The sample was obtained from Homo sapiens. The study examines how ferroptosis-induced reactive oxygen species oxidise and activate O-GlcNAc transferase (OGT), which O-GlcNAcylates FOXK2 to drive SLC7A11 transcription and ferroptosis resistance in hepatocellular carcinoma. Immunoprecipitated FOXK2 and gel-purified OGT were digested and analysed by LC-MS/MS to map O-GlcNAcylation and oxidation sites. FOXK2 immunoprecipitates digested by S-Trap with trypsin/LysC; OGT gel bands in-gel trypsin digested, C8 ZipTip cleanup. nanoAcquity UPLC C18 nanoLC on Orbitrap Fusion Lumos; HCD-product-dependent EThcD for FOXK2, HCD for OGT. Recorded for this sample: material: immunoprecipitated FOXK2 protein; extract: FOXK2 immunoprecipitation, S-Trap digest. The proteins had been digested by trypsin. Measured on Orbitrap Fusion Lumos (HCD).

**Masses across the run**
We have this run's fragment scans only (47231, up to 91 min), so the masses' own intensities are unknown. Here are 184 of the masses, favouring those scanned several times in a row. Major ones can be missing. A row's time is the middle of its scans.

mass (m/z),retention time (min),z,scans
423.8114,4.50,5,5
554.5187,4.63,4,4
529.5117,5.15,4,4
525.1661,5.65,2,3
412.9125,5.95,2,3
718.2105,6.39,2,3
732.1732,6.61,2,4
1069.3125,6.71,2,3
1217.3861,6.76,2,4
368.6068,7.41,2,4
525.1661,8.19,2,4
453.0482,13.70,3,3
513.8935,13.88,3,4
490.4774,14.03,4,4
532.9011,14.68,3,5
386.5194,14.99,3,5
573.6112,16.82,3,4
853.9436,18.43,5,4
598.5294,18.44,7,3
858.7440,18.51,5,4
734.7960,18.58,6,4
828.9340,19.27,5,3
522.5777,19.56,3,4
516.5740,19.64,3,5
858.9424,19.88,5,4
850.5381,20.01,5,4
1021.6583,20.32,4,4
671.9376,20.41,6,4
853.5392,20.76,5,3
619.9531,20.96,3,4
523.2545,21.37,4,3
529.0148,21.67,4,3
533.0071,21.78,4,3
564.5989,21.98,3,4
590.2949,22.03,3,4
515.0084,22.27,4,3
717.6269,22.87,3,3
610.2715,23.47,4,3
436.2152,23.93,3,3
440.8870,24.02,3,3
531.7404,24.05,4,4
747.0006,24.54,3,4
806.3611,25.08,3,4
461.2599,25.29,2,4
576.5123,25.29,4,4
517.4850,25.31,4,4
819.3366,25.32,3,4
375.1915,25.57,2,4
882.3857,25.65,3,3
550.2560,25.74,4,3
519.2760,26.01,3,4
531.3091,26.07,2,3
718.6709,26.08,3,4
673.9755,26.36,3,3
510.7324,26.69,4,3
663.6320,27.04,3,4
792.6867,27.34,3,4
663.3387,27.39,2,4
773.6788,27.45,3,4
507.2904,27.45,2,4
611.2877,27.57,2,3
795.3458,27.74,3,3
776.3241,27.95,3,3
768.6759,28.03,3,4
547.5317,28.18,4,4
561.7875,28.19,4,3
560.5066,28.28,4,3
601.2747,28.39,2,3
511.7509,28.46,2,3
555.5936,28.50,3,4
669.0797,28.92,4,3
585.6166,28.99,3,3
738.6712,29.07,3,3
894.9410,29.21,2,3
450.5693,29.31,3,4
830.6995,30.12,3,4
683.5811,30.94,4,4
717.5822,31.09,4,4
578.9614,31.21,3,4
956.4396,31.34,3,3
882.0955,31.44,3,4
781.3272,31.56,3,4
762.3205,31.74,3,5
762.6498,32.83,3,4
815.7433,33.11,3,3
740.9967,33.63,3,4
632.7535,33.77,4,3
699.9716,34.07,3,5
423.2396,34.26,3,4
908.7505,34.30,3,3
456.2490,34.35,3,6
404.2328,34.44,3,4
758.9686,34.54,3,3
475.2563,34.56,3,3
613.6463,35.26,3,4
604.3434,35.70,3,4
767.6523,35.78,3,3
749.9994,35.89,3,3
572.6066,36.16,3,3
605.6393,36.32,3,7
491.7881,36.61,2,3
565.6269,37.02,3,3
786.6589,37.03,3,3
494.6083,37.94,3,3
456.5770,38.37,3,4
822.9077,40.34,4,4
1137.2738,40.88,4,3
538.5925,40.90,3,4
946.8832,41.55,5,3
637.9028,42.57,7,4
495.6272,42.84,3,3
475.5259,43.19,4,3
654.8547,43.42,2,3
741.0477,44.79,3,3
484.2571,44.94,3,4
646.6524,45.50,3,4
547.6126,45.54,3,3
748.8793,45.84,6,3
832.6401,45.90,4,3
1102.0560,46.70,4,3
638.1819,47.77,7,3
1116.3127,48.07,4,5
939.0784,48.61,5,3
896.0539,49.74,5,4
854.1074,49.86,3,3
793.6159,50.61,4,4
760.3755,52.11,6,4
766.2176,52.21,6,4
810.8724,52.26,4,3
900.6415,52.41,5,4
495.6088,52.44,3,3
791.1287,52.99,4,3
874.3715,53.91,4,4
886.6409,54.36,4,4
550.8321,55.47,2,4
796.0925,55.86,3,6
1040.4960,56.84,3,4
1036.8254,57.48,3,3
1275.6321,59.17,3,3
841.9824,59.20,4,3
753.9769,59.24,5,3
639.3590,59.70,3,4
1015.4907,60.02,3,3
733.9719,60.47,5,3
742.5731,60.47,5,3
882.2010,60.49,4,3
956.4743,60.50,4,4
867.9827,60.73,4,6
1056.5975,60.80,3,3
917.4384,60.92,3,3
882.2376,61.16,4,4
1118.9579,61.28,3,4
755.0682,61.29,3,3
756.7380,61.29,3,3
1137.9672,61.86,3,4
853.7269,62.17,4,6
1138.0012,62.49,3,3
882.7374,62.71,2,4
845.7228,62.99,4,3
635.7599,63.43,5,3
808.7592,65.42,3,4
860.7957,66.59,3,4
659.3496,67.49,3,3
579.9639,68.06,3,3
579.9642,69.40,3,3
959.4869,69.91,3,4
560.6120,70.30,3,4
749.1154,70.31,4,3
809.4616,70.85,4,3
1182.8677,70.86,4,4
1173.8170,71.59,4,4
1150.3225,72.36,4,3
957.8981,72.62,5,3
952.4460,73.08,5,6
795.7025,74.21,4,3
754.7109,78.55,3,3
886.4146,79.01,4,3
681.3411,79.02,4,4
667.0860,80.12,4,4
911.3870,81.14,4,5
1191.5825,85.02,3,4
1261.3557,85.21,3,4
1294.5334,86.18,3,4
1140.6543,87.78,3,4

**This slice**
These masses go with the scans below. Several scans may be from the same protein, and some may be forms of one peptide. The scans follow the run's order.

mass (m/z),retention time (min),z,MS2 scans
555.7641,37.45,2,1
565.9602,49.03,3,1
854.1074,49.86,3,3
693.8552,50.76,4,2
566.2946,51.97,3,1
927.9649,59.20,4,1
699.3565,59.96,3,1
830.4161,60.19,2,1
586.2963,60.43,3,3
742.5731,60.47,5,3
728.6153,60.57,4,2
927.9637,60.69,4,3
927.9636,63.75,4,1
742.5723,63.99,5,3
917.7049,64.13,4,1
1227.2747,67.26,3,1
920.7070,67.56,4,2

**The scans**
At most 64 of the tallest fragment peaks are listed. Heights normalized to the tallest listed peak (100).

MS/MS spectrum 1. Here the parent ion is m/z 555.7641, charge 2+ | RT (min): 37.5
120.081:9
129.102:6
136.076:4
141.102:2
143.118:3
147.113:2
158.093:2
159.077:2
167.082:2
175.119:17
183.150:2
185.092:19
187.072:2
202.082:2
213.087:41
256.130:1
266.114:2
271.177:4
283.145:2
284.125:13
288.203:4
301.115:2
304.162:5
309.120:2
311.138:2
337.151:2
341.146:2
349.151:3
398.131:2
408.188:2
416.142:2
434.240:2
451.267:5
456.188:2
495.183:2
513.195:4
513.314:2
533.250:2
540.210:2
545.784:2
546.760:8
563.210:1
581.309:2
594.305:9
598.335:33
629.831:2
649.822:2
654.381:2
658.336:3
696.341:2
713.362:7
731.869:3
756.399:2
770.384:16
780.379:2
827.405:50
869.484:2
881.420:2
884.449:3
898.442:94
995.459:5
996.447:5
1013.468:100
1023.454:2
Fragment ions:
175.119: y1 +R
288.203: y2 +L
451.267: y3 +Y
598.335: y4 +F
713.362: y5 +D
770.384: y6 +G
827.405: y7 +G
898.442: y8 +A
1013.468: y9 +D
213.087: b2 +PD
284.125: b3 +A
341.146: b4 +G
513.195: b6 +GD
158.093: y1-17
271.177: y2-17
434.240: y3-17
581.309: y4-17
696.341: y5-17
881.420: y8-17
995.459: y9-18
996.447: y9-17
266.114: b3-18
495.183: b6-18
185.092: a2
256.130: a3
546.760: prec-18^2+
159.077: internal DA-28
187.072: internal DA
283.145: internal FY-28
301.115: internal DAGG
311.138: internal FY
120.081: immonium F
136.076: immonium Y
Candidate: PDAGGDFYLR
Posterior probability: 99%
Other possibilities: n/a

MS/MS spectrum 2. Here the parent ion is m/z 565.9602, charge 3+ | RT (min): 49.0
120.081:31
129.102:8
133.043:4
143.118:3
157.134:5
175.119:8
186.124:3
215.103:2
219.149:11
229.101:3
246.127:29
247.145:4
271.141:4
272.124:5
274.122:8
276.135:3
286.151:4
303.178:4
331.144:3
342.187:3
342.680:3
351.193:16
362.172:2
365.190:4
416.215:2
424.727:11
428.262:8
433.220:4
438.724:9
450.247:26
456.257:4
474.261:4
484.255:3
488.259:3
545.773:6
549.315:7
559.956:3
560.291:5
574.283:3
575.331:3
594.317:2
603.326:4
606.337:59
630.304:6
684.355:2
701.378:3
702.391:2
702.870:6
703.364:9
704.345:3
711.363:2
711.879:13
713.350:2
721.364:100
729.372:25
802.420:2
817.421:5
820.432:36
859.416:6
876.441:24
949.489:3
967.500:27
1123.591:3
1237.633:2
Fragment ions:
175.119: y1 +R
303.178: y2 +Q
450.247: y3 +F
549.315: y4 +V
606.337: y5 +G
721.364: y6 +D
820.432: y7 +V
967.500: y8 +F
484.255: y8^2+
1123.591: y10 +GV
1237.633: y11 +N
711.879: y13^2+ +GK
274.122: b2 +C[Carbamidomethyl]L
331.144: b3 +G
630.304: b6 +KNG
729.372: b7 +V
365.190: b7^2+
876.441: b8 +F
438.724: b8^2+
488.259: b9^2+ +V
545.773: b10^2+ +D
574.283: b11^2+ +G
286.151: y2-17
433.220: y3-17
802.420: y7-18
949.489: y8-18
702.870: y13-18^2+
711.363: b7-18
859.416: b8-17
133.043: a1
246.127: a2
701.378: a7
559.956: prec-18^3+
560.291: prec-17^3+
186.124: internal GK
215.103: internal VD
219.149: internal VF-28
247.145: internal VF
271.141: internal NGV
272.124: internal VDG
276.135: internal FQ
362.172: internal FVD
120.081: immonium F
Candidate: C[Carbamidomethyl]LGKNGVFVDGVFQR
Posterior probability: 99%
Other possibilities: n/a

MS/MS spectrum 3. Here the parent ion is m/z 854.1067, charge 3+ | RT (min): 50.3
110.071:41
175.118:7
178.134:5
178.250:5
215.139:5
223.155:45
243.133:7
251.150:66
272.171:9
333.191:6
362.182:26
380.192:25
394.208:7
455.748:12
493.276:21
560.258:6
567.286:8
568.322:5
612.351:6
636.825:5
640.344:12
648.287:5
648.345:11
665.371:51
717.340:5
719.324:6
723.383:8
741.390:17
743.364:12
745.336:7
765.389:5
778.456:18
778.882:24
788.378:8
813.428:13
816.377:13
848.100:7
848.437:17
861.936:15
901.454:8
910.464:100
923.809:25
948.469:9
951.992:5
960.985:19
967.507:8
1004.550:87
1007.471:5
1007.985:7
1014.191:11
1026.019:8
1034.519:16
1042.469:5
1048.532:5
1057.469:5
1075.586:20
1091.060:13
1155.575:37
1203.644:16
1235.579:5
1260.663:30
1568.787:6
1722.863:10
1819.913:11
Fragment ions:
175.118: y1 +R
272.171: y2 +P
568.322: y5 +PAQ
665.371: y6 +P
333.191: y6^2+
778.456: y7 +L
1004.550: y9 +PE
1075.586: y10 +A
1203.644: y12 +GA
1260.663: y13 +G
1568.787: y17
1722.863: y19 +PG
861.936: y19^2+
1819.913: y20 +P
910.464: y20^2+
960.985: y21^2+ +T
1034.519: y22^2+ +F
1091.060: y23^2+ +I
1155.575: y24^2+ +E
251.150: b2 +HL
380.192: b3 +E
493.276: b4 +I
640.344: b5 +F
741.390: b6 +T
743.364: b16^2+
778.882: b17^2+ +A
948.469: b20^2+ +PEL
648.345: y6-17
901.454: y20-18^2+
362.182: b3-18
723.383: b6-18
223.155: a2
612.351: a5
848.100: prec-18^3+
848.437: prec-17^3+
215.139: internal LE-28
243.133: internal LE
394.208: internal PPAQ
110.071: immonium H
Candidate: HLEIFTPPGGGGHGGAAPELPPAQPR
Posterior probability: 99%
Other possibilities: n/a

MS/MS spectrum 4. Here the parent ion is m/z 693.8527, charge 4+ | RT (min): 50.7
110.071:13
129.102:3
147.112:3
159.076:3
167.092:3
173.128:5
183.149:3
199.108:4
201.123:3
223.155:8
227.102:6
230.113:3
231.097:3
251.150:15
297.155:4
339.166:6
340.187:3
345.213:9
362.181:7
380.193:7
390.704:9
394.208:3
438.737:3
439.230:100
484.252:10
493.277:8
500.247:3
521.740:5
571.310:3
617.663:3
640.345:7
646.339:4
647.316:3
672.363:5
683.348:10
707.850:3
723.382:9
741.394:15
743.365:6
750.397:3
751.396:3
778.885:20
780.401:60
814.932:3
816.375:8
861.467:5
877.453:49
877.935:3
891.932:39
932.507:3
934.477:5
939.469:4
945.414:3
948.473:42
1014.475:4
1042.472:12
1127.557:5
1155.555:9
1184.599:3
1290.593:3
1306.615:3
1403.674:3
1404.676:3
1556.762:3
Relative to scan 3, this peptide measures about 212.08 Da heavier. Shared peaks include that scan's b2, b3, b4, b5, b6, b16^2+, b17^2+ and b20^2+. Shifted by that mass, divided by the ion's charge: scan 3's y2 to 484.252 (y4 here), y5 to 780.401 (y7 here), y6 to 877.453 (y8 here), y6^2+ to 439.230 (y8^2+ here).
Fragment ions:
231.097: y2 +PD
484.252: y4 +PR
683.348: y6 +AQ
780.401: y7 +P
390.704: y7^2+
877.453: y8 +P
439.230: y8^2+
251.150: b2 +HL
380.193: b3 +E
493.277: b4 +I
640.345: b5 +F
741.394: b6 +T
707.850: b15^2+
743.365: b16^2+ +A
1556.762: b17 +A
778.885: b17^2+
891.932: b19^2+ +PE
948.473: b20^2+ +L
362.181: b3-18
723.382: b6-18
939.469: b20-18^2+
1184.599: b25-18^2+
223.155: a2
199.108: internal TP
227.102: internal PE
297.155: internal PAQ
340.187: internal PEL
394.208: internal PPAQ
110.071: immonium H
Candidate: HLEIFTPPGGGGHGGAAPELPPAQPRPD
Posterior probability: 99%
Other possibilities: n/a

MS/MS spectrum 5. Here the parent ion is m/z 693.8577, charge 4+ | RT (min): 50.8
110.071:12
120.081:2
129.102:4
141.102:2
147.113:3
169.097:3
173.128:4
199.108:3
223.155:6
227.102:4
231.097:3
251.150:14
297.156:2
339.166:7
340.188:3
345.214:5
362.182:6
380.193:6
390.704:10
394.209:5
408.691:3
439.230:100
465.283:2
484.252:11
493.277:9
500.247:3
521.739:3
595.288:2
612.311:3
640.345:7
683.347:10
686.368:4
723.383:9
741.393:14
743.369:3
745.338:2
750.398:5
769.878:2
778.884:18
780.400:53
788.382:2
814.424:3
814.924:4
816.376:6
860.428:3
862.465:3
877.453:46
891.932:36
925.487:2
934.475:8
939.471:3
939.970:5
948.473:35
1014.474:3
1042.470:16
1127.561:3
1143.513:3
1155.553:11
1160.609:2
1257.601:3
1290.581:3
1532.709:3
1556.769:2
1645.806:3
Same precursor as scan 4 and at about the same time. Recurring here: that scan's b20^2+, y2, y4, y6, y7, y7^2+, y8 and y8^2+.
Fragment ions:
231.097: y2 +PD
484.252: y4 +PR
612.311: y5 +Q
683.347: y6 +A
780.400: y7 +P
390.704: y7^2+
877.453: y8 +P
439.230: y8^2+
251.150: b2 +HL
380.193: b3 +E
493.277: b4 +I
640.345: b5 +F
741.393: b6 +T
743.369: b16^2+
1556.769: b17 +A
778.884: b17^2+
891.932: b19^2+ +PE
948.473: b20^2+ +L
595.288: y5-17
860.428: y8-17
362.182: b3-18
723.383: b6-18
769.878: b17-18^2+
939.471: b20-18^2+
223.155: a2
465.283: a4
141.102: internal AP-28
169.097: internal AP
199.108: internal TP
227.102: internal PE
297.156: internal PAQ
340.188: internal PEL
394.209: internal PPAQ
110.071: immonium H
120.081: immonium F
939.970: b20-18^2+ isotope
Candidate: HLEIFTPPGGGGHGGAAPELPPAQPRPD
Posterior probability: 90%
Other possibilities: n/a

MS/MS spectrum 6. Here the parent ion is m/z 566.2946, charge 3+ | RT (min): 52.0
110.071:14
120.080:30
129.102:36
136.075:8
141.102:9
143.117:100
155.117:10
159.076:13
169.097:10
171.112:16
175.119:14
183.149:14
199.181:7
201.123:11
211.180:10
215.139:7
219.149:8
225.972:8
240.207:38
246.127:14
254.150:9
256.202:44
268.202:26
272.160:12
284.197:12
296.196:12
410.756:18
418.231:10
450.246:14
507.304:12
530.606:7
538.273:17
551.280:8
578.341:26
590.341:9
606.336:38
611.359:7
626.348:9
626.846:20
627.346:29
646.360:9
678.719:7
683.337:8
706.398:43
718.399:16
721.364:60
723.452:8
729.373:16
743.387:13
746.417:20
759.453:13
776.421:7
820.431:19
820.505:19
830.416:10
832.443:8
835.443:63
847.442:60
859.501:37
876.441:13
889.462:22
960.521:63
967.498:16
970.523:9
Fragment ions:
175.119: y1 +R
450.246: y3 +FQ
606.336: y5 +GV
721.364: y6 +D
820.431: y7 +V
967.498: y8 +F
729.373: b7
876.441: b8 +F
246.127: a2
120.080: immonium F
Candidate: C[Carbamidomethyl]LGKNGVFVDGVFQR selected as M+1
Posterior probability: 90%
Other possibilities: n/a

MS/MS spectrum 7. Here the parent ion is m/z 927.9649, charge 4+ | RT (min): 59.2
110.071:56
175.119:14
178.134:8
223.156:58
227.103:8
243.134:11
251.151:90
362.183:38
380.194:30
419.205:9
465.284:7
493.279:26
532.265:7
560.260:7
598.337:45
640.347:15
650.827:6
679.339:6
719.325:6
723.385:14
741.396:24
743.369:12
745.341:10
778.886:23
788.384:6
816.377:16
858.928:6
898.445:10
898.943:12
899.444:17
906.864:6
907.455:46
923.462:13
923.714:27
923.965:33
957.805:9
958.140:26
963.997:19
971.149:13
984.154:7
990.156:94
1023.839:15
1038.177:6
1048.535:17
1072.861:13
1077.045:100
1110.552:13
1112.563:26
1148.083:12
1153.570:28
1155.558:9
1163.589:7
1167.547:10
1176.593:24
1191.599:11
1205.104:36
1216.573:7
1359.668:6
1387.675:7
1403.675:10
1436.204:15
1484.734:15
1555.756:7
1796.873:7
Relative to scan 5, this peptide measures about 936.43 Da heavier. Recurring here: that scan's b2, b3, b4, b5, b6, b16^2+ and b17^2+. Moved by the same mass, divided by the ion's charge: scan 5's y2 to 1167.547 (y10 here), y7^2+ to 858.928 (y15^2+ here), y8^2+ to 907.455 (y16^2+ here).
Fragment ions:
175.119: y1 +R
598.337: y4 +FYL
898.445: y8
1167.547: y10 +PD[Carbamidomethyl]
858.928: y15^2+
907.455: y16^2+ +P
963.997: y17^2+ +L
1077.045: y19^2+ +PE
1112.563: y20^2+ +A
1148.083: y21^2+ +A
1176.593: y22^2+ +G
1205.104: y23^2+ +G
1387.675: y28^2+
1436.204: y29^2+ +P
957.805: y29^3+
1484.734: y30^2+ +P
990.156: y30^3+
1023.839: y31^3+ +T
1072.861: y32^3+ +F
1110.552: y33^3+ +I
1153.570: y34^3+ +E
251.151: b2 +HL
380.194: b3 +E
493.279: b4 +I
640.347: b5 +F
741.396: b6 +T
1163.589: b12
650.827: b13^2+ +H
679.339: b14^2+ +G
743.369: b16^2+ +GA
778.886: b17^2+ +A
1403.675: y12-17
1796.873: y16-17
898.943: y16-17^2+
362.183: b3-18
723.385: b6-18
223.156: a2
465.284: a4
923.462: prec-18^4+
923.714: prec-17^4+
227.103: internal PE
243.134: internal LE
110.071: immonium H
899.444: y16-17^2+ isotope
923.965: prec-17^4+ isotope
958.140: y29^3+ isotope
Candidate: HLEIFTPPGGGGHGGAAPELPPAQPRPD[Carbamidomethyl]AGGDFYLR
Posterior probability: 70%
Other possibilities: another sequence or form (prob. 30%)

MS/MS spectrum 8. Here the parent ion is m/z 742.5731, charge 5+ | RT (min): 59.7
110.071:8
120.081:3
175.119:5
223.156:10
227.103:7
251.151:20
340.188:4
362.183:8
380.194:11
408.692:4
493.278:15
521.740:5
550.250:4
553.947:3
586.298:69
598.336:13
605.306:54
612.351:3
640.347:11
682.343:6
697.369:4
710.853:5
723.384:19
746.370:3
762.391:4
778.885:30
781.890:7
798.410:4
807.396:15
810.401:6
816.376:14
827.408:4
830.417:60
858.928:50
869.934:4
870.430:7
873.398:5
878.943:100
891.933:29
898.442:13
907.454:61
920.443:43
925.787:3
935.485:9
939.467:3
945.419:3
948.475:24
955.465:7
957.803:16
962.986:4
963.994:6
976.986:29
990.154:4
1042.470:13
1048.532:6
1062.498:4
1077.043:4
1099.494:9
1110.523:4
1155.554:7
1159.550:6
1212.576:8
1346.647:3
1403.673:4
Fragment ions:
175.119: y1 +R
598.336: y4 +FYL
827.408: y7 +GGD
898.442: y8 +A
1110.523: y10 +PD
682.343: y12^2+ +PR
746.370: y13^2+ +Q
781.890: y14^2+ +A
830.417: y15^2+ +P
553.947: y15^3+
878.943: y16^2+ +P
586.298: y16^3+
1048.532: y19^2+ +PEL
957.803: y29^3+
990.154: y30^3+ +P
251.151: b2 +HL
380.194: b3 +E
493.278: b4 +I
640.347: b5 +F
807.396: b17^2+
920.443: b19^2+ +PE
976.986: b20^2+ +L
1346.647: y12-17
869.934: y16-18^2+
870.430: y16-17^2+
362.183: b3-18
723.384: b6-18
223.156: a2
612.351: a5
227.103: internal PE
340.188: internal PEL
110.071: immonium H
120.081: immonium F
Candidate: HLEIFTPPGGGGH[Carbamidomethyl]GGAAPELPPAQPRPDAGGDFYLR
Posterior probability: 30%
Other possibilities: HLEIFTPPGGGGHGGAAPE[Carbamidomethyl]LPPAQPRPDAGGDFYLR (prob. 10%); another sequence or form (prob. 60%)
Same sequence; the site is what is uncertain.

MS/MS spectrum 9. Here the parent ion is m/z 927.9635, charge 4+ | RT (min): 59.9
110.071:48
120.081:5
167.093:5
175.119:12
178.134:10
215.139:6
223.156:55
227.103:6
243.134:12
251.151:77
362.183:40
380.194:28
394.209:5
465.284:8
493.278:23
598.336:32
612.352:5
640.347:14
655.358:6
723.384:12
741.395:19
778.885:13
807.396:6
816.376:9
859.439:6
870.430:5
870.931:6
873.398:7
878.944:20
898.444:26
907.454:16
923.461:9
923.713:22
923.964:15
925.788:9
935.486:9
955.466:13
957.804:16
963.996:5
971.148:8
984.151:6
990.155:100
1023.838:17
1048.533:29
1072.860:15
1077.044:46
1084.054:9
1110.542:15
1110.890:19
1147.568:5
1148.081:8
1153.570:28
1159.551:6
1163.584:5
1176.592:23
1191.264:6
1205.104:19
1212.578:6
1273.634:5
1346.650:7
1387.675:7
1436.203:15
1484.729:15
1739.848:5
Fragment ions: nothing assigned
Candidate: unknown

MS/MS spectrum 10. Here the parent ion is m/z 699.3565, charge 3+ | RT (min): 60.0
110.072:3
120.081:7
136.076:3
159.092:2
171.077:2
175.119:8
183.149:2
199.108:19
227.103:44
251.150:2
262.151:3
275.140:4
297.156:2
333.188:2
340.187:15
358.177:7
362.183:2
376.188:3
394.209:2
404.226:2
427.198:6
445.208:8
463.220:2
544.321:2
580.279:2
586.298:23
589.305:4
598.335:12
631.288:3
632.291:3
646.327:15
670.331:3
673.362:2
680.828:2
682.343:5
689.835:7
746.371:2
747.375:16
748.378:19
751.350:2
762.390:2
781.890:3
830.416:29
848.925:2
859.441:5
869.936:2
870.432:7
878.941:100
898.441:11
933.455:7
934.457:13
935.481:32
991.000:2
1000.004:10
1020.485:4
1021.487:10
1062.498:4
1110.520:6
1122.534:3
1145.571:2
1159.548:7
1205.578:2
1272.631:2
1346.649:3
Compared with scan 1, this peptide measures about 985.53 Da heavier. Shared peaks include scan 1's y1, y4 and y8.
Fragment ions:
175.119: y1 +R
598.335: y4 +FYL
898.441: y8
1110.520: y10 +PD
682.343: y12^2+ +PR
746.371: y13^2+ +Q
781.890: y14^2+ +A
830.416: y15^2+ +P
878.941: y16^2+ +P
586.298: y16^3+
935.481: y17^2+ +L
1000.004: y18^2+ +E
227.103: b2 +PE
340.187: b3 +L
1346.649: y12-17
869.936: y16-18^2+
870.432: y16-17^2+
991.000: y18-18^2+
199.108: a2
297.156: internal PAQ
394.209: internal PPAQ
120.081: immonium F
136.076: immonium Y
Candidate: PELPPAQPRPDAGGDFYLR
Posterior probability: 99%
Other possibilities: n/a

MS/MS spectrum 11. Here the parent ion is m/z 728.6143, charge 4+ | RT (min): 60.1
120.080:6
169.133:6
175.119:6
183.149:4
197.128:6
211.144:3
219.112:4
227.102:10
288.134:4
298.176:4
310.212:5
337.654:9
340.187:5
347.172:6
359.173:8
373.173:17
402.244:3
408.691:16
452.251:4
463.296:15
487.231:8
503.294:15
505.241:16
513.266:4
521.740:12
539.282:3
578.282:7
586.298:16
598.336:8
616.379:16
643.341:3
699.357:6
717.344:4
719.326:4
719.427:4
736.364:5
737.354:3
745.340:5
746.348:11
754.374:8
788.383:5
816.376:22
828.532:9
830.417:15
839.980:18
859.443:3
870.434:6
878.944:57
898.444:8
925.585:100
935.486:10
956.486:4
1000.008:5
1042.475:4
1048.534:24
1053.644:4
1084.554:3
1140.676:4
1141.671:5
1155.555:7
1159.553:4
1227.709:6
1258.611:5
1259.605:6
Relative to scan 10, the neutral mass is about 815.38 Da heavier. Recurring here: that scan's y1, y4, y8, y15^2+, y16^2+, y16^3+, y17^2+ and y18^2+. Moved by the same mass: that scan's b2 to 1042.475 (b13 here), b3 to 1155.555 (b14 here).
Fragment ions:
175.119: y1 +R
598.336: y4 +FYL
898.444: y8
830.417: y15^2+
878.944: y16^2+ +P
586.298: y16^3+
935.486: y17^2+ +L
1000.008: y18^2+ +E
1048.534: y19^2+ +P
699.357: y19^3+
337.654: b9^2+
745.340: b10 +A
373.173: b10^2+
816.376: b11 +A
408.691: b11^2+
1042.475: b13 +PE
521.740: b13^2+
1155.555: b14 +L
578.282: b14^2+
870.434: y16-17^2+
717.344: a10
788.383: a11
183.149: internal LP-28
211.144: internal LP
227.102: internal PE
340.187: internal PEL
120.080: immonium F
Candidate: PPGGGGHGGAAPELPPAQPRPDAGGDFYLR
Posterior probability: 90%
Other possibilities: n/a

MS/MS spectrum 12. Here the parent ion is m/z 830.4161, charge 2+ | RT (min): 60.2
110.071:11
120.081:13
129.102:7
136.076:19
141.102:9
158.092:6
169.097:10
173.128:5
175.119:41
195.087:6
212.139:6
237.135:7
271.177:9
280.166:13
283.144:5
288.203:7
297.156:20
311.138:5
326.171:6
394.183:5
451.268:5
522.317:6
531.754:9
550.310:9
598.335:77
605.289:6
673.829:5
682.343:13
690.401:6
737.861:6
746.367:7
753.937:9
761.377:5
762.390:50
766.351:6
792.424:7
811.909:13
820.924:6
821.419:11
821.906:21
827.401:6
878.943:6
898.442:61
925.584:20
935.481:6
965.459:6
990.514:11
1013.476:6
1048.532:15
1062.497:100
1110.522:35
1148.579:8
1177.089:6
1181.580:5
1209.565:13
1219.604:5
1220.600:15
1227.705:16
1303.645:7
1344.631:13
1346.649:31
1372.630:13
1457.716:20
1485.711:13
Against scan 10, this peptide measures about 436.23 Da lighter. The peaks in common include that scan's y1, y4, y8, y10, y12^2+ and y13^2+.
Fragment ions:
175.119: y1 +R
288.203: y2 +L
451.268: y3 +Y
598.335: y4 +F
827.401: y7 +GGD
898.442: y8 +A
1013.476: y9 +D
1110.522: y10 +P
682.343: y12^2+ +PR
746.367: y13^2+ +Q
169.097: b2 +PA
297.156: b3 +Q
550.310: b5 +PR
762.390: b7 +PD
1062.497: b11
531.754: b11^2+
1209.565: b12 +F
605.289: b12^2+
1372.630: b13 +Y
1485.711: b14 +L
158.092: y1-17
271.177: y2-17
1346.649: y12-17
673.829: y12-17^2+
737.861: y13-17^2+
141.102: a2
522.317: a5
1344.631: a13
1457.716: a14
821.419: prec-18^2+
821.906: prec-17^2+
283.144: internal FY-28
311.138: internal FY
120.081: immonium F
136.076: immonium Y
Candidate: PAQPRPDAGGDFYLR
Posterior probability: 99%
Other possibilities: n/a

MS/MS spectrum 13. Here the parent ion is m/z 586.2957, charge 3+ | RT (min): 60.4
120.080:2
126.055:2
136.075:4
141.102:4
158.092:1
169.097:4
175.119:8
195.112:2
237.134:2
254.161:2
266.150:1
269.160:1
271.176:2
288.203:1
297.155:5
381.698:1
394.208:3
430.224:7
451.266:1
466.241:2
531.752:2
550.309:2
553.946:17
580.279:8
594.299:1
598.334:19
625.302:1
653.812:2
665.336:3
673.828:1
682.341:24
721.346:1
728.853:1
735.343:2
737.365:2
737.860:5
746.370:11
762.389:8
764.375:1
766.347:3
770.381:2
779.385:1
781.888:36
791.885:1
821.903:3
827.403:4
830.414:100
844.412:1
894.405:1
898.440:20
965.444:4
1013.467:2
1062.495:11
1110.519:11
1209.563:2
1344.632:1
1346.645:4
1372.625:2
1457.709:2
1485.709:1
Compared with scan 12, this peptide measures about 97.05 Da heavier. Shared peaks include that scan's y3, y4, y7, y8, y9, y10, y12^2+ and y13^2+. Moved by the same mass, divided by the ion's charge: that scan's b2 to 266.150 (b3 here), b3 to 394.208 (b4 here), b11^2+ to 580.279 (b12^2+ here), b12^2+ to 653.812 (b13^2+ here).
Fragment ions:
175.119: y1 +R
288.203: y2 +L
451.266: y3 +Y
598.334: y4 +F
770.381: y6 +GD
827.403: y7 +G
898.440: y8 +A
1013.467: y9 +D
1110.519: y10 +P
682.341: y12^2+ +PR
746.370: y13^2+ +Q
781.888: y14^2+ +A
830.414: y15^2+ +P
553.946: y15^3+
195.112: b2 +PP
266.150: b3 +A
394.208: b4 +Q
430.224: b8^2+
580.279: b12^2+
653.812: b13^2+ +F
735.343: b14^2+ +Y
791.885: b15^2+ +L
158.092: y1-17
271.176: y2-17
625.302: y11-17^2+
1346.645: y12-17
673.828: y12-17^2+
737.365: y13-18^2+
737.860: y13-17^2+
821.903: y15-17^2+
141.102: internal PA-28
169.097: internal PA
254.161: internal PR
297.155: internal PAQ
466.241: internal PRPD
550.309: internal PAQPR
594.299: internal PRPDAG
120.080: immonium F
136.075: immonium Y
Candidate: PPAQPRPDAGGDFYLR
Posterior probability: 99%
Other possibilities: n/a

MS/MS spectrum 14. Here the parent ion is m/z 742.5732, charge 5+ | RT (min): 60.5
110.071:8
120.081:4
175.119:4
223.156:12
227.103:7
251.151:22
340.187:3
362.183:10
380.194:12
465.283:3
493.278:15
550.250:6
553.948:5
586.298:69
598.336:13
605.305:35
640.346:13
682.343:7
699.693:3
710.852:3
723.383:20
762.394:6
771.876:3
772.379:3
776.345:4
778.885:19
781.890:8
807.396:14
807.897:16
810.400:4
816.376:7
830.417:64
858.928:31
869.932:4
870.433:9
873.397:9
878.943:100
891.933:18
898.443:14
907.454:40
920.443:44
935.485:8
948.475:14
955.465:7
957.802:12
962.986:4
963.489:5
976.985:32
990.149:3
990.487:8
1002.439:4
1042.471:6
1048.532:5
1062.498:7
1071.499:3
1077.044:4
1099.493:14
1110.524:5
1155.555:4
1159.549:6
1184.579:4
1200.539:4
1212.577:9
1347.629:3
Fragment ions:
175.119: y1 +R
598.336: y4 +FYL
898.443: y8
1110.524: y10 +PD
682.343: y12^2+ +PR
781.890: y14^2+ +AQ
830.417: y15^2+ +P
553.948: y15^3+
878.943: y16^2+ +P
586.298: y16^3+
1048.532: y19^2+ +PEL
957.802: y29^3+
990.149: y30^3+ +P
251.151: b2 +HL
380.194: b3 +E
493.278: b4 +I
640.346: b5 +F
771.876: b16^2+
807.396: b17^2+ +A
920.443: b19^2+ +PE
976.985: b20^2+ +L
869.932: y16-18^2+
870.433: y16-17^2+
362.183: b3-18
723.383: b6-18
223.156: a2
465.283: a4
227.103: internal PE
340.187: internal PEL
110.071: immonium H
120.081: immonium F
772.379: b16^2+ isotope
807.897: b17^2+ isotope
990.487: y30^3+ isotope
Candidate: HLEIFTPPGGGGH[Carbamidomethyl]GGAAPELPPAQPRPDAGGDFYLR
Posterior probability: 40%
Other possibilities: another sequence or form (prob. 60%)

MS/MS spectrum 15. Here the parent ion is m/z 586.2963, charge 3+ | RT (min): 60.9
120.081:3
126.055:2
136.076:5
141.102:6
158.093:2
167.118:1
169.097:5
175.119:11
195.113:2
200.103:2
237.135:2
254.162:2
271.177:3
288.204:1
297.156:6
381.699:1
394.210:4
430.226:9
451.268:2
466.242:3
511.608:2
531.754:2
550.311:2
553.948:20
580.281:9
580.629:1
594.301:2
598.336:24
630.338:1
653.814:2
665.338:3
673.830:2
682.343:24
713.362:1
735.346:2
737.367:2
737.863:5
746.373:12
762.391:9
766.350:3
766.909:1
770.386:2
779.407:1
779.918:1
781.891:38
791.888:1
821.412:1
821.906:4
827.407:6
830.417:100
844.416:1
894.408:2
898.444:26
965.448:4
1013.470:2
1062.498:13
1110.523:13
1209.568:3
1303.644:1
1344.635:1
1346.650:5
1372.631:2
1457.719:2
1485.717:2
Same precursor as scan 13 and at about the same time. The peaks in common include that scan's y8, y9, y10, y12^2+, y13^2+, y14^2+, y15^2+ and y15^3+.
Fragment ions:
175.119: y1 +R
288.204: y2 +L
451.268: y3 +Y
598.336: y4 +F
713.362: y5 +D
770.386: y6 +G
827.407: y7 +G
898.444: y8 +A
1013.470: y9 +D
1110.523: y10 +P
682.343: y12^2+ +PR
746.373: y13^2+ +Q
781.891: y14^2+ +A
830.417: y15^2+ +P
553.948: y15^3+
195.113: b2 +PP
394.210: b4 +AQ
430.226: b8^2+
580.281: b12^2+
653.814: b13^2+ +F
735.346: b14^2+ +Y
791.888: b15^2+ +L
158.093: y1-17
271.177: y2-17
1346.650: y12-17
673.830: y12-17^2+
737.367: y13-18^2+
737.863: y13-17^2+
821.412: y15-18^2+
821.906: y15-17^2+
630.338: b6-17
167.118: a2
141.102: internal PA-28
169.097: internal PA
200.103: internal AQ
254.162: internal PR
297.156: internal PAQ
466.242: internal PRPD
550.311: internal PAQPR
594.301: internal PRPDAG
120.081: immonium F
136.076: immonium Y
Candidate: PPAQPRPDAGGDFYLR
Posterior probability: 99%
Other possibilities: n/a

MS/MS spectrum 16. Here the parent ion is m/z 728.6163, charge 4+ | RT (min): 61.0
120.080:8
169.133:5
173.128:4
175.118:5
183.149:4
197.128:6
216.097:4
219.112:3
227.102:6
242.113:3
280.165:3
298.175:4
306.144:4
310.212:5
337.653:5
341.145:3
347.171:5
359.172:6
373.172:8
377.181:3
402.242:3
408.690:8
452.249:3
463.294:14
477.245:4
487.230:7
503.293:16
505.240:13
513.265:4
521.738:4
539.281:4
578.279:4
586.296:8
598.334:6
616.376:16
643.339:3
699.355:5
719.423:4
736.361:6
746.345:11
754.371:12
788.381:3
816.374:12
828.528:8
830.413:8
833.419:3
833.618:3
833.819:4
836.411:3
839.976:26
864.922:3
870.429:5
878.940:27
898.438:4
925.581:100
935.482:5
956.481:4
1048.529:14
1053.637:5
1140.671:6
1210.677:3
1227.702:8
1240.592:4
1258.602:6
Same precursor as scan 11. The peaks in common include that scan's y4, y8, y15^2+, y16^2+, y16^3+, y17^2+, y19^2+ and y19^3+.
Fragment ions:
175.118: y1 +R
598.334: y4 +FYL
898.438: y8
830.413: y15^2+
878.940: y16^2+ +P
586.296: y16^3+
935.482: y17^2+ +L
1048.529: y19^2+ +PE
699.355: y19^3+
337.653: b9^2+
373.172: b10^2+ +A
816.374: b11 +A
408.690: b11^2+
521.738: b13^2+ +PE
578.279: b14^2+ +L
377.181: y6-17^2+
870.429: y16-17^2+
788.381: a11
341.145: internal PDAG
120.080: immonium F
Candidate: PPGGGGHGGAAPELPPAQPRPDAGGDFYLR
Posterior probability: 90%
Other possibilities: n/a

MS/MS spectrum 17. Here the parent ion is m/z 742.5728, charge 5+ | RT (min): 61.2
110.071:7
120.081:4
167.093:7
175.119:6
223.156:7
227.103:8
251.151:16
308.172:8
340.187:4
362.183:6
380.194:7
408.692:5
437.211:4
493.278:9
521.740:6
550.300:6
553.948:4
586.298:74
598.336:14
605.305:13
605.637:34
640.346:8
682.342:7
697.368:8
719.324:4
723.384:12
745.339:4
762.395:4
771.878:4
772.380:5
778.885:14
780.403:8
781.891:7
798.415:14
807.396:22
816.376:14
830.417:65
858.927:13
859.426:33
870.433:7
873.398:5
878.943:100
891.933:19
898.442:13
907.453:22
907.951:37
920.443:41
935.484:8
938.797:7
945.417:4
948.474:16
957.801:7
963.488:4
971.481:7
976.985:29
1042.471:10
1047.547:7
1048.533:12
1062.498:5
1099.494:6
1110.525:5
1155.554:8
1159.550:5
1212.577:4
Fragment ions: nothing assigned
Candidate: unidentified

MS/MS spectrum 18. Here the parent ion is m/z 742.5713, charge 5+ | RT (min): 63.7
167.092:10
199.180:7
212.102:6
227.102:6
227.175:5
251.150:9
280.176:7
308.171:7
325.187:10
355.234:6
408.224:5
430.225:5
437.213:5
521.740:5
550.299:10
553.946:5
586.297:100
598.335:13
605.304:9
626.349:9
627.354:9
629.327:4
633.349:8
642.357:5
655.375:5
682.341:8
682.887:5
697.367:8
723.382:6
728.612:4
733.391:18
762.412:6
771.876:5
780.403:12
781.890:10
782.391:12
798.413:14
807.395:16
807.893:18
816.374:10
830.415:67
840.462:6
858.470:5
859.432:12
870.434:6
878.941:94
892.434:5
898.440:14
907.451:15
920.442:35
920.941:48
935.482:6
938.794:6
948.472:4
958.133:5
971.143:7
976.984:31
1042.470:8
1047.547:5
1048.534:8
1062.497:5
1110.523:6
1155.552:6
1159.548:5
Fragment ions:
598.335: y4
898.440: y8
1110.523: y10 +PD
682.341: y12^2+ +PR
781.890: y14^2+ +AQ
830.415: y15^2+ +P
553.946: y15^3+
878.941: y16^2+ +P
586.297: y16^3+
935.482: y17^2+ +L
1048.534: y19^2+ +PE
938.794: y29^3+
971.143: y30^3+ +P
308.171: b2 +H[Carbamidomethyl]L
437.213: b3 +E
550.299: b4 +I
697.367: b5 +F
798.413: b6 +T
771.876: b16^2+
807.395: b17^2+ +A
920.442: b19^2+ +PE
976.984: b20^2+ +L
870.434: y16-17^2+
780.403: b6-18
167.092: a1
280.176: a2
212.102: internal PGG
227.102: internal PE
782.391: y14^2+ isotope
807.893: b17^2+ isotope
920.941: b19^2+ isotope
Candidate: H[Carbamidomethyl]LEIFTPPGGGGHGGAAPELPPAQPRPDAGGDFYLR
Posterior probability: 20%
Other possibilities: HLE[Carbamidomethyl]IFTPPGGGGHGGAAPELPPAQPRPDAGGDFYLR (prob. 10%); [Carbamidomethyl]-HLEIFTPPGGGGHGGAAPELPPAQPRPDAGGDFYLR (prob. 5%); another sequence or form (prob. 65%)
Same sequence; the site is what is uncertain.

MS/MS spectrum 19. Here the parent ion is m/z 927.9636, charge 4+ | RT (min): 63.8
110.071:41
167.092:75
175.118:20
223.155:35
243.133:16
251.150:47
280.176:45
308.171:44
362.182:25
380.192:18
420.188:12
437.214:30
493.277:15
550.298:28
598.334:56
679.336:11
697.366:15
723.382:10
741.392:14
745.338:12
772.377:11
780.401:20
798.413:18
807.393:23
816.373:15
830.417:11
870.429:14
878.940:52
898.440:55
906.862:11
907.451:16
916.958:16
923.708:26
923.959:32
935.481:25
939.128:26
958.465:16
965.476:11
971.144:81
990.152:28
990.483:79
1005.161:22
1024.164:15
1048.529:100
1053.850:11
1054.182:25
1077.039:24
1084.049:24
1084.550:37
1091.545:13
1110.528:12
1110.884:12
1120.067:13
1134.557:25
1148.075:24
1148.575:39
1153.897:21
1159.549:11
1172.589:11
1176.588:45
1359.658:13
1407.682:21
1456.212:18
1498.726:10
Fragment ions:
175.118: y1 +R
598.334: y4 +FYL
898.440: y8
1110.528: y10 +PD
830.417: y15^2+
878.940: y16^2+ +P
935.481: y17^2+ +L
1048.529: y19^2+ +PE
1084.049: y20^2+ +A
1148.075: y22^2+ +GA
1176.588: y23^2+ +G
1407.682: y29^2+
1456.212: y30^2+ +P
971.144: y30^3+
1053.850: y32^3+ +FT
1091.545: y33^3+ +I
1134.557: y34^3+ +E
308.171: b2 +H[Carbamidomethyl]L
437.214: b3 +E
550.298: b4 +I
697.366: b5 +F
798.413: b6 +T
679.336: b13^2+
807.393: b17^2+
1498.726: b31^2+
870.429: y16-17^2+
780.401: b6-18
167.092: a1
280.176: a2
923.708: prec-17^4+
243.133: internal LE
110.071: immonium H
923.959: prec-17^4+ isotope
1054.182: y32^3+ isotope
1084.550: y20^2+ isotope
1148.575: y22^2+ isotope
Candidate: H[Carbamidomethyl]LEIFTPPGGGGHGGAAPELPPAQPRPDAGGDFYLR
Posterior probability: 35%
Other possibilities: HLE[Carbamidomethyl]IFTPPGGGGHGGAAPELPPAQPRPDAGGDFYLR (prob. 20%); [Carbamidomethyl]-HLEIFTPPGGGGHGGAAPELPPAQPRPDAGGDFYLR (prob. 5%); another sequence or form (prob. 40%)
Same sequence; the site is what is uncertain.

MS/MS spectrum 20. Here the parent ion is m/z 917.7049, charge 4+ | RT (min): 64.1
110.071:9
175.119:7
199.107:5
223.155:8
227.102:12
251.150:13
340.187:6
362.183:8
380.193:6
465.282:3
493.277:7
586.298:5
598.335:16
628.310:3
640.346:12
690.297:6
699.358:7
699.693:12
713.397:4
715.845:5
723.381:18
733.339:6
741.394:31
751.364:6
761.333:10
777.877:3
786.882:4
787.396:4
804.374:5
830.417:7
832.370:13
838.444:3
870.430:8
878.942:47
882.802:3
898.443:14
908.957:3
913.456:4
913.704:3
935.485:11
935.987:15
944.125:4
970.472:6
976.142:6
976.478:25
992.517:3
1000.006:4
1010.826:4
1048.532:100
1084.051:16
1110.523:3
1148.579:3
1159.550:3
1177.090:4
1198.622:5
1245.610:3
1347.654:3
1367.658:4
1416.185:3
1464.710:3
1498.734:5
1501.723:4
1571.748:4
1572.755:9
Relative to scan 16, the neutral mass is about 756.35 Da heavier. The peaks in common include scan 16's y4, y8, y15^2+, y16^2+, y16^3+, y17^2+, y19^2+ and y19^3+. Shifted by that mass, divided by the ion's charge: that scan's b9^2+ to 715.845 (b15^2+ here), b10^2+ to 751.364 (b16^2+ here), b11 to 1572.755 (b17 here), b11^2+ to 786.882 (b17^2+ here).
Fragment ions:
175.119: y1 +R
598.335: y4 +FYL
898.443: y8
1110.523: y10 +PD
830.417: y15^2+
878.942: y16^2+ +P
586.298: y16^3+
935.485: y17^2+ +L
1000.006: y18^2+ +E
1048.532: y19^2+ +P
699.358: y19^3+
1084.051: y20^2+ +A
944.125: y29^3+
976.478: y30^3+ +P
251.150: b2 +HL
380.193: b3 +E
493.277: b4 +I
640.346: b5 +F
741.394: b6 +T
838.444: b7 +P
715.845: b15^2+
1501.723: b16 +A
751.364: b16^2+
1572.755: b17 +A
786.882: b17^2+
870.430: y16-17^2+
362.183: b3-18
723.381: b6-18
777.877: b17-18^2+
223.155: a2
465.282: a4
713.397: a6
913.456: prec-17^4+
199.107: internal TP
227.102: internal PE
340.187: internal PEL
110.071: immonium H
699.693: y19^3+ isotope
913.704: prec-17^4+ isotope
935.987: y17^2+ isotope
Candidate: HLEIFTPP[Oxidation]GGGGHGGAAPELPPAQPRPDAGGDFYLR
Posterior probability: 60%
Other possibilities: HLEIFTPPGGGGH[Oxidation]GGAAPELPPAQPRPDAGGDFYLR (prob. 10%); another sequence or form (prob. 30%)
Same sequence; the site is what is uncertain.

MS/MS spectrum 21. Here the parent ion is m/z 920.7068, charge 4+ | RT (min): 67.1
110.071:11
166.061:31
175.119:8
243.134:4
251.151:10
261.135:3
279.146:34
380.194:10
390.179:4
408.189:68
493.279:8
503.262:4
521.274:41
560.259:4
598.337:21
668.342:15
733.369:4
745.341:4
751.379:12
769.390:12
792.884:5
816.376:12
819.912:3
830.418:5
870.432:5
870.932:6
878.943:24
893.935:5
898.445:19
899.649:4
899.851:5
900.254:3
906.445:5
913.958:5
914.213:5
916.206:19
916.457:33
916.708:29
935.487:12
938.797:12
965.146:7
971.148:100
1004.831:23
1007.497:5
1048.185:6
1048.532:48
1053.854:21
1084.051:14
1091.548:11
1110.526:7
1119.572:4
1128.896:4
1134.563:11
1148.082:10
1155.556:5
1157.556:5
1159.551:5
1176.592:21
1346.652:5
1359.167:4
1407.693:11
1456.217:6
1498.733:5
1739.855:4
Relative to scan 16, this peptide measures about 768.36 Da heavier. The peaks in common include that scan's y1, y4, y8, y15^2+, y16^2+, y17^2+ and y19^2+. Moved by the same mass, divided by the ion's charge: that scan's b11^2+ to 792.884 (b17^2+ here).
Fragment ions:
175.119: y1 +R
598.337: y4 +FYL
898.445: y8
1110.526: y10 +PD
830.418: y15^2+
878.943: y16^2+ +P
935.487: y17^2+ +L
1048.532: y19^2+ +PE
1084.051: y20^2+ +A
1119.572: y21^2+ +A
1148.082: y22^2+ +G
1176.592: y23^2+ +G
1359.167: y28^2+
906.445: y28^3+
1407.693: y29^2+ +P
938.797: y29^3+
1456.217: y30^2+ +P
971.148: y30^3+
1004.831: y31^3+ +T
1053.854: y32^3+ +F
1091.548: y33^3+ +I
166.061: b1 +[Formyl]-H
279.146: b2 +L
408.189: b3 +E
521.274: b4 +I
668.342: b5 +F
769.390: b6 +T
1134.563: b11
792.884: b17^2+
1346.652: y12-17
1739.855: y16-17
870.432: y16-17^2+
390.179: b3-18
503.262: b4-18
751.379: b6-18
251.151: a2
380.194: a3
493.279: a4
916.206: prec-18^4+
916.457: prec-17^4+
243.134: internal LE
110.071: immonium H
870.932: y16-17^2+ isotope
916.708: prec-17^4+ isotope
Candidate: [Formyl]-HLEIFTPPGGGGHGGAAPELPPAQPRPDAGGDFYLR
Posterior probability: 90%
Other possibilities: n/a

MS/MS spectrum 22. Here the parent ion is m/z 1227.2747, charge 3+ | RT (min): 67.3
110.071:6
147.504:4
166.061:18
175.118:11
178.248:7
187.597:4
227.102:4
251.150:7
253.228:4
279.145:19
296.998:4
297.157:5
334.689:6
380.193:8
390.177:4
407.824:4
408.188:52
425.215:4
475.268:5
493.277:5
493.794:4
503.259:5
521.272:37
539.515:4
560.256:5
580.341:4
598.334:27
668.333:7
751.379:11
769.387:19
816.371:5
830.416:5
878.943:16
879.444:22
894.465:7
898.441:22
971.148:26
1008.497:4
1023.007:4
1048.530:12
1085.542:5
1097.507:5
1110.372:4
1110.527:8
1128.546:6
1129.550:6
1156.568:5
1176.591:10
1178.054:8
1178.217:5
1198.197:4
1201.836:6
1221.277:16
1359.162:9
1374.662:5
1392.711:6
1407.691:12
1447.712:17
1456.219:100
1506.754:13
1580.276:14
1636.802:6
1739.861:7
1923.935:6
Fragment ions:
175.118: y1 +R
598.334: y4 +FYL
898.441: y8
1110.527: y10 +PD
830.416: y15^2+
878.943: y16^2+ +P
1048.530: y19^2+ +PEL
1176.591: y23^2+
1359.162: y28^2+
1407.691: y29^2+ +P
1456.219: y30^2+ +P
1580.276: y32^2+ +FT
1636.802: y33^2+ +I
166.061: b1 +[Formyl]-H
279.145: b2 +L
408.188: b3 +E
521.272: b4 +I
668.333: b5 +F
769.387: b6 +T
1923.935: b20
1739.861: y16-17
1447.712: y30-17^2+
390.177: b3-18
503.259: b4-18
751.379: b6-18
251.150: a2
380.193: a3
493.277: a4
1221.277: prec-18^3+
227.102: internal PE
297.157: internal PAQ
110.071: immonium H
879.444: y16^2+ isotope
Candidate: [Formyl]-HLEIFTPPGGGGHGGAAPELPPAQPRPDAGGDFYLR
Posterior probability: 40%
Other possibilities: another sequence or form (prob. 60%)

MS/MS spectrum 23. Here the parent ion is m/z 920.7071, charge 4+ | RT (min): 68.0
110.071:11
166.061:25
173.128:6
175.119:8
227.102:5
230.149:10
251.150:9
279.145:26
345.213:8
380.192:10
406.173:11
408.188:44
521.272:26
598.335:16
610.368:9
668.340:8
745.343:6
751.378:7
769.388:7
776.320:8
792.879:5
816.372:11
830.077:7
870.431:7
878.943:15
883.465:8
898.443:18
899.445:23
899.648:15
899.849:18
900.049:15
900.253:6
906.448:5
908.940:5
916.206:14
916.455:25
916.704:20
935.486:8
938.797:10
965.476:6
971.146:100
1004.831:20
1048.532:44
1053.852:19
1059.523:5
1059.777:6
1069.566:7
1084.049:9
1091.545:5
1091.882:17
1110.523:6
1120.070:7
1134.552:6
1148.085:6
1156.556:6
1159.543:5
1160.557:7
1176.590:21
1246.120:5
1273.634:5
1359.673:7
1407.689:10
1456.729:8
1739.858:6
The same precursor as scan 21. Recurring here: that scan's y23^2+, y28^3+, y29^2+, y29^3+, y30^3+, y31^3+, y32^3+ and y33^3+.
Fragment ions:
175.119: y1 +R
598.335: y4 +FYL
898.443: y8
1110.523: y10 +PD
878.943: y16^2+
935.486: y17^2+ +L
1048.532: y19^2+ +PE
1084.049: y20^2+ +A
1148.085: y22^2+ +GA
1176.590: y23^2+ +G
1273.634: y25^2+ +GH
906.448: y28^3+ +GGG
1407.689: y29^2+ +P
938.797: y29^3+
971.146: y30^3+ +P
1004.831: y31^3+ +T
1053.852: y32^3+ +F
1091.545: y33^3+ +I
166.061: b1 +[Formyl]-H
279.145: b2 +L
408.188: b3 +E
521.272: b4 +I
668.340: b5 +F
769.388: b6 +T
1134.552: b11
792.879: b17^2+
1059.523: b22^2+
1739.858: y16-17
870.431: y16-17^2+
751.378: b6-18
251.150: a2
380.192: a3
916.206: prec-18^4+
916.455: prec-17^4+
227.102: internal PE
110.071: immonium H
916.704: prec-17^4+ isotope
1091.882: y33^3+ isotope
Candidate: [Formyl]-HLEIFTPPGGGGHGGAAPELPPAQPRPDAGGDFYLR
Posterior probability: 90%
Other possibilities: n/a

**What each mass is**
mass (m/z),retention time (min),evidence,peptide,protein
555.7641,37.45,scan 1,PDAGGDFYLR,FOXK2
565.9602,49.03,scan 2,C[Carbamidomethyl]LGKNGVFVDGVFQR,FOXK2
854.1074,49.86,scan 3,HLEIFTPPGGGGHGGAAPELPPAQPR,FOXK2
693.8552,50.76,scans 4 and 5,HLEIFTPPGGGGHGGAAPELPPAQPRPD,FOXK2
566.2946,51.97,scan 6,C[Carbamidomethyl]LGKNGVFVDGVFQR selected as M+1,FOXK2
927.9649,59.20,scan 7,HLEIFTPPGGGGHGGAAPELPPAQPRPD[Carbamidomethyl]AGGDFYLR (uncertain),"FOXK2, if the peptide is right"
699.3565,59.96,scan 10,PELPPAQPRPDAGGDFYLR,FOXK2
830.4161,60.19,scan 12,PAQPRPDAGGDFYLR,FOXK2
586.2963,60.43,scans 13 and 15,PPAQPRPDAGGDFYLR,FOXK2
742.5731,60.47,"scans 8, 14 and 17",HLEIFTPPGGGGH[Carbamidomethyl]GGAAPELPPAQPRPDAGGDFYLR (only a guess),"FOXK2, if the peptide is right"
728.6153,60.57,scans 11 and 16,PPGGGGHGGAAPELPPAQPRPDAGGDFYLR,FOXK2
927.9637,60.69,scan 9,unlabelled,-
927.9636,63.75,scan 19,H[Carbamidomethyl]LEIFTPPGGGGHGGAAPELPPAQPRPDAGGDFYLR (only a guess),"FOXK2, if the peptide is right"
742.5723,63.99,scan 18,H[Carbamidomethyl]LEIFTPPGGGGHGGAAPELPPAQPRPDAGGDFYLR (only a guess),"FOXK2, if the peptide is right"
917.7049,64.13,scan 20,HLEIFTPP[Oxidation]GGGGHGGAAPELPPAQPRPDAGGDFYLR (uncertain),"FOXK2, if the peptide is right"
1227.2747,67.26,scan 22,[Formyl]-HLEIFTPPGGGGHGGAAPELPPAQPRPDAGGDFYLR (only a guess),"FOXK2, if the peptide is right"
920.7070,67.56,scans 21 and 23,[Formyl]-HLEIFTPPGGGGHGGAAPELPPAQPRPDAGGDFYLR,FOXK2

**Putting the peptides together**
- Scans 1, 2, 3, 4, 5, 6, 10, 11, 12, 13, 15, 16, 21 and 23: 9 peptides of Forkhead box protein K2 (FOXK2, Q01167). These scans cover residues 79-129 of its 660 residues. Scans 7, 8, 14, 18, 19, 20 and 22 may belong here too.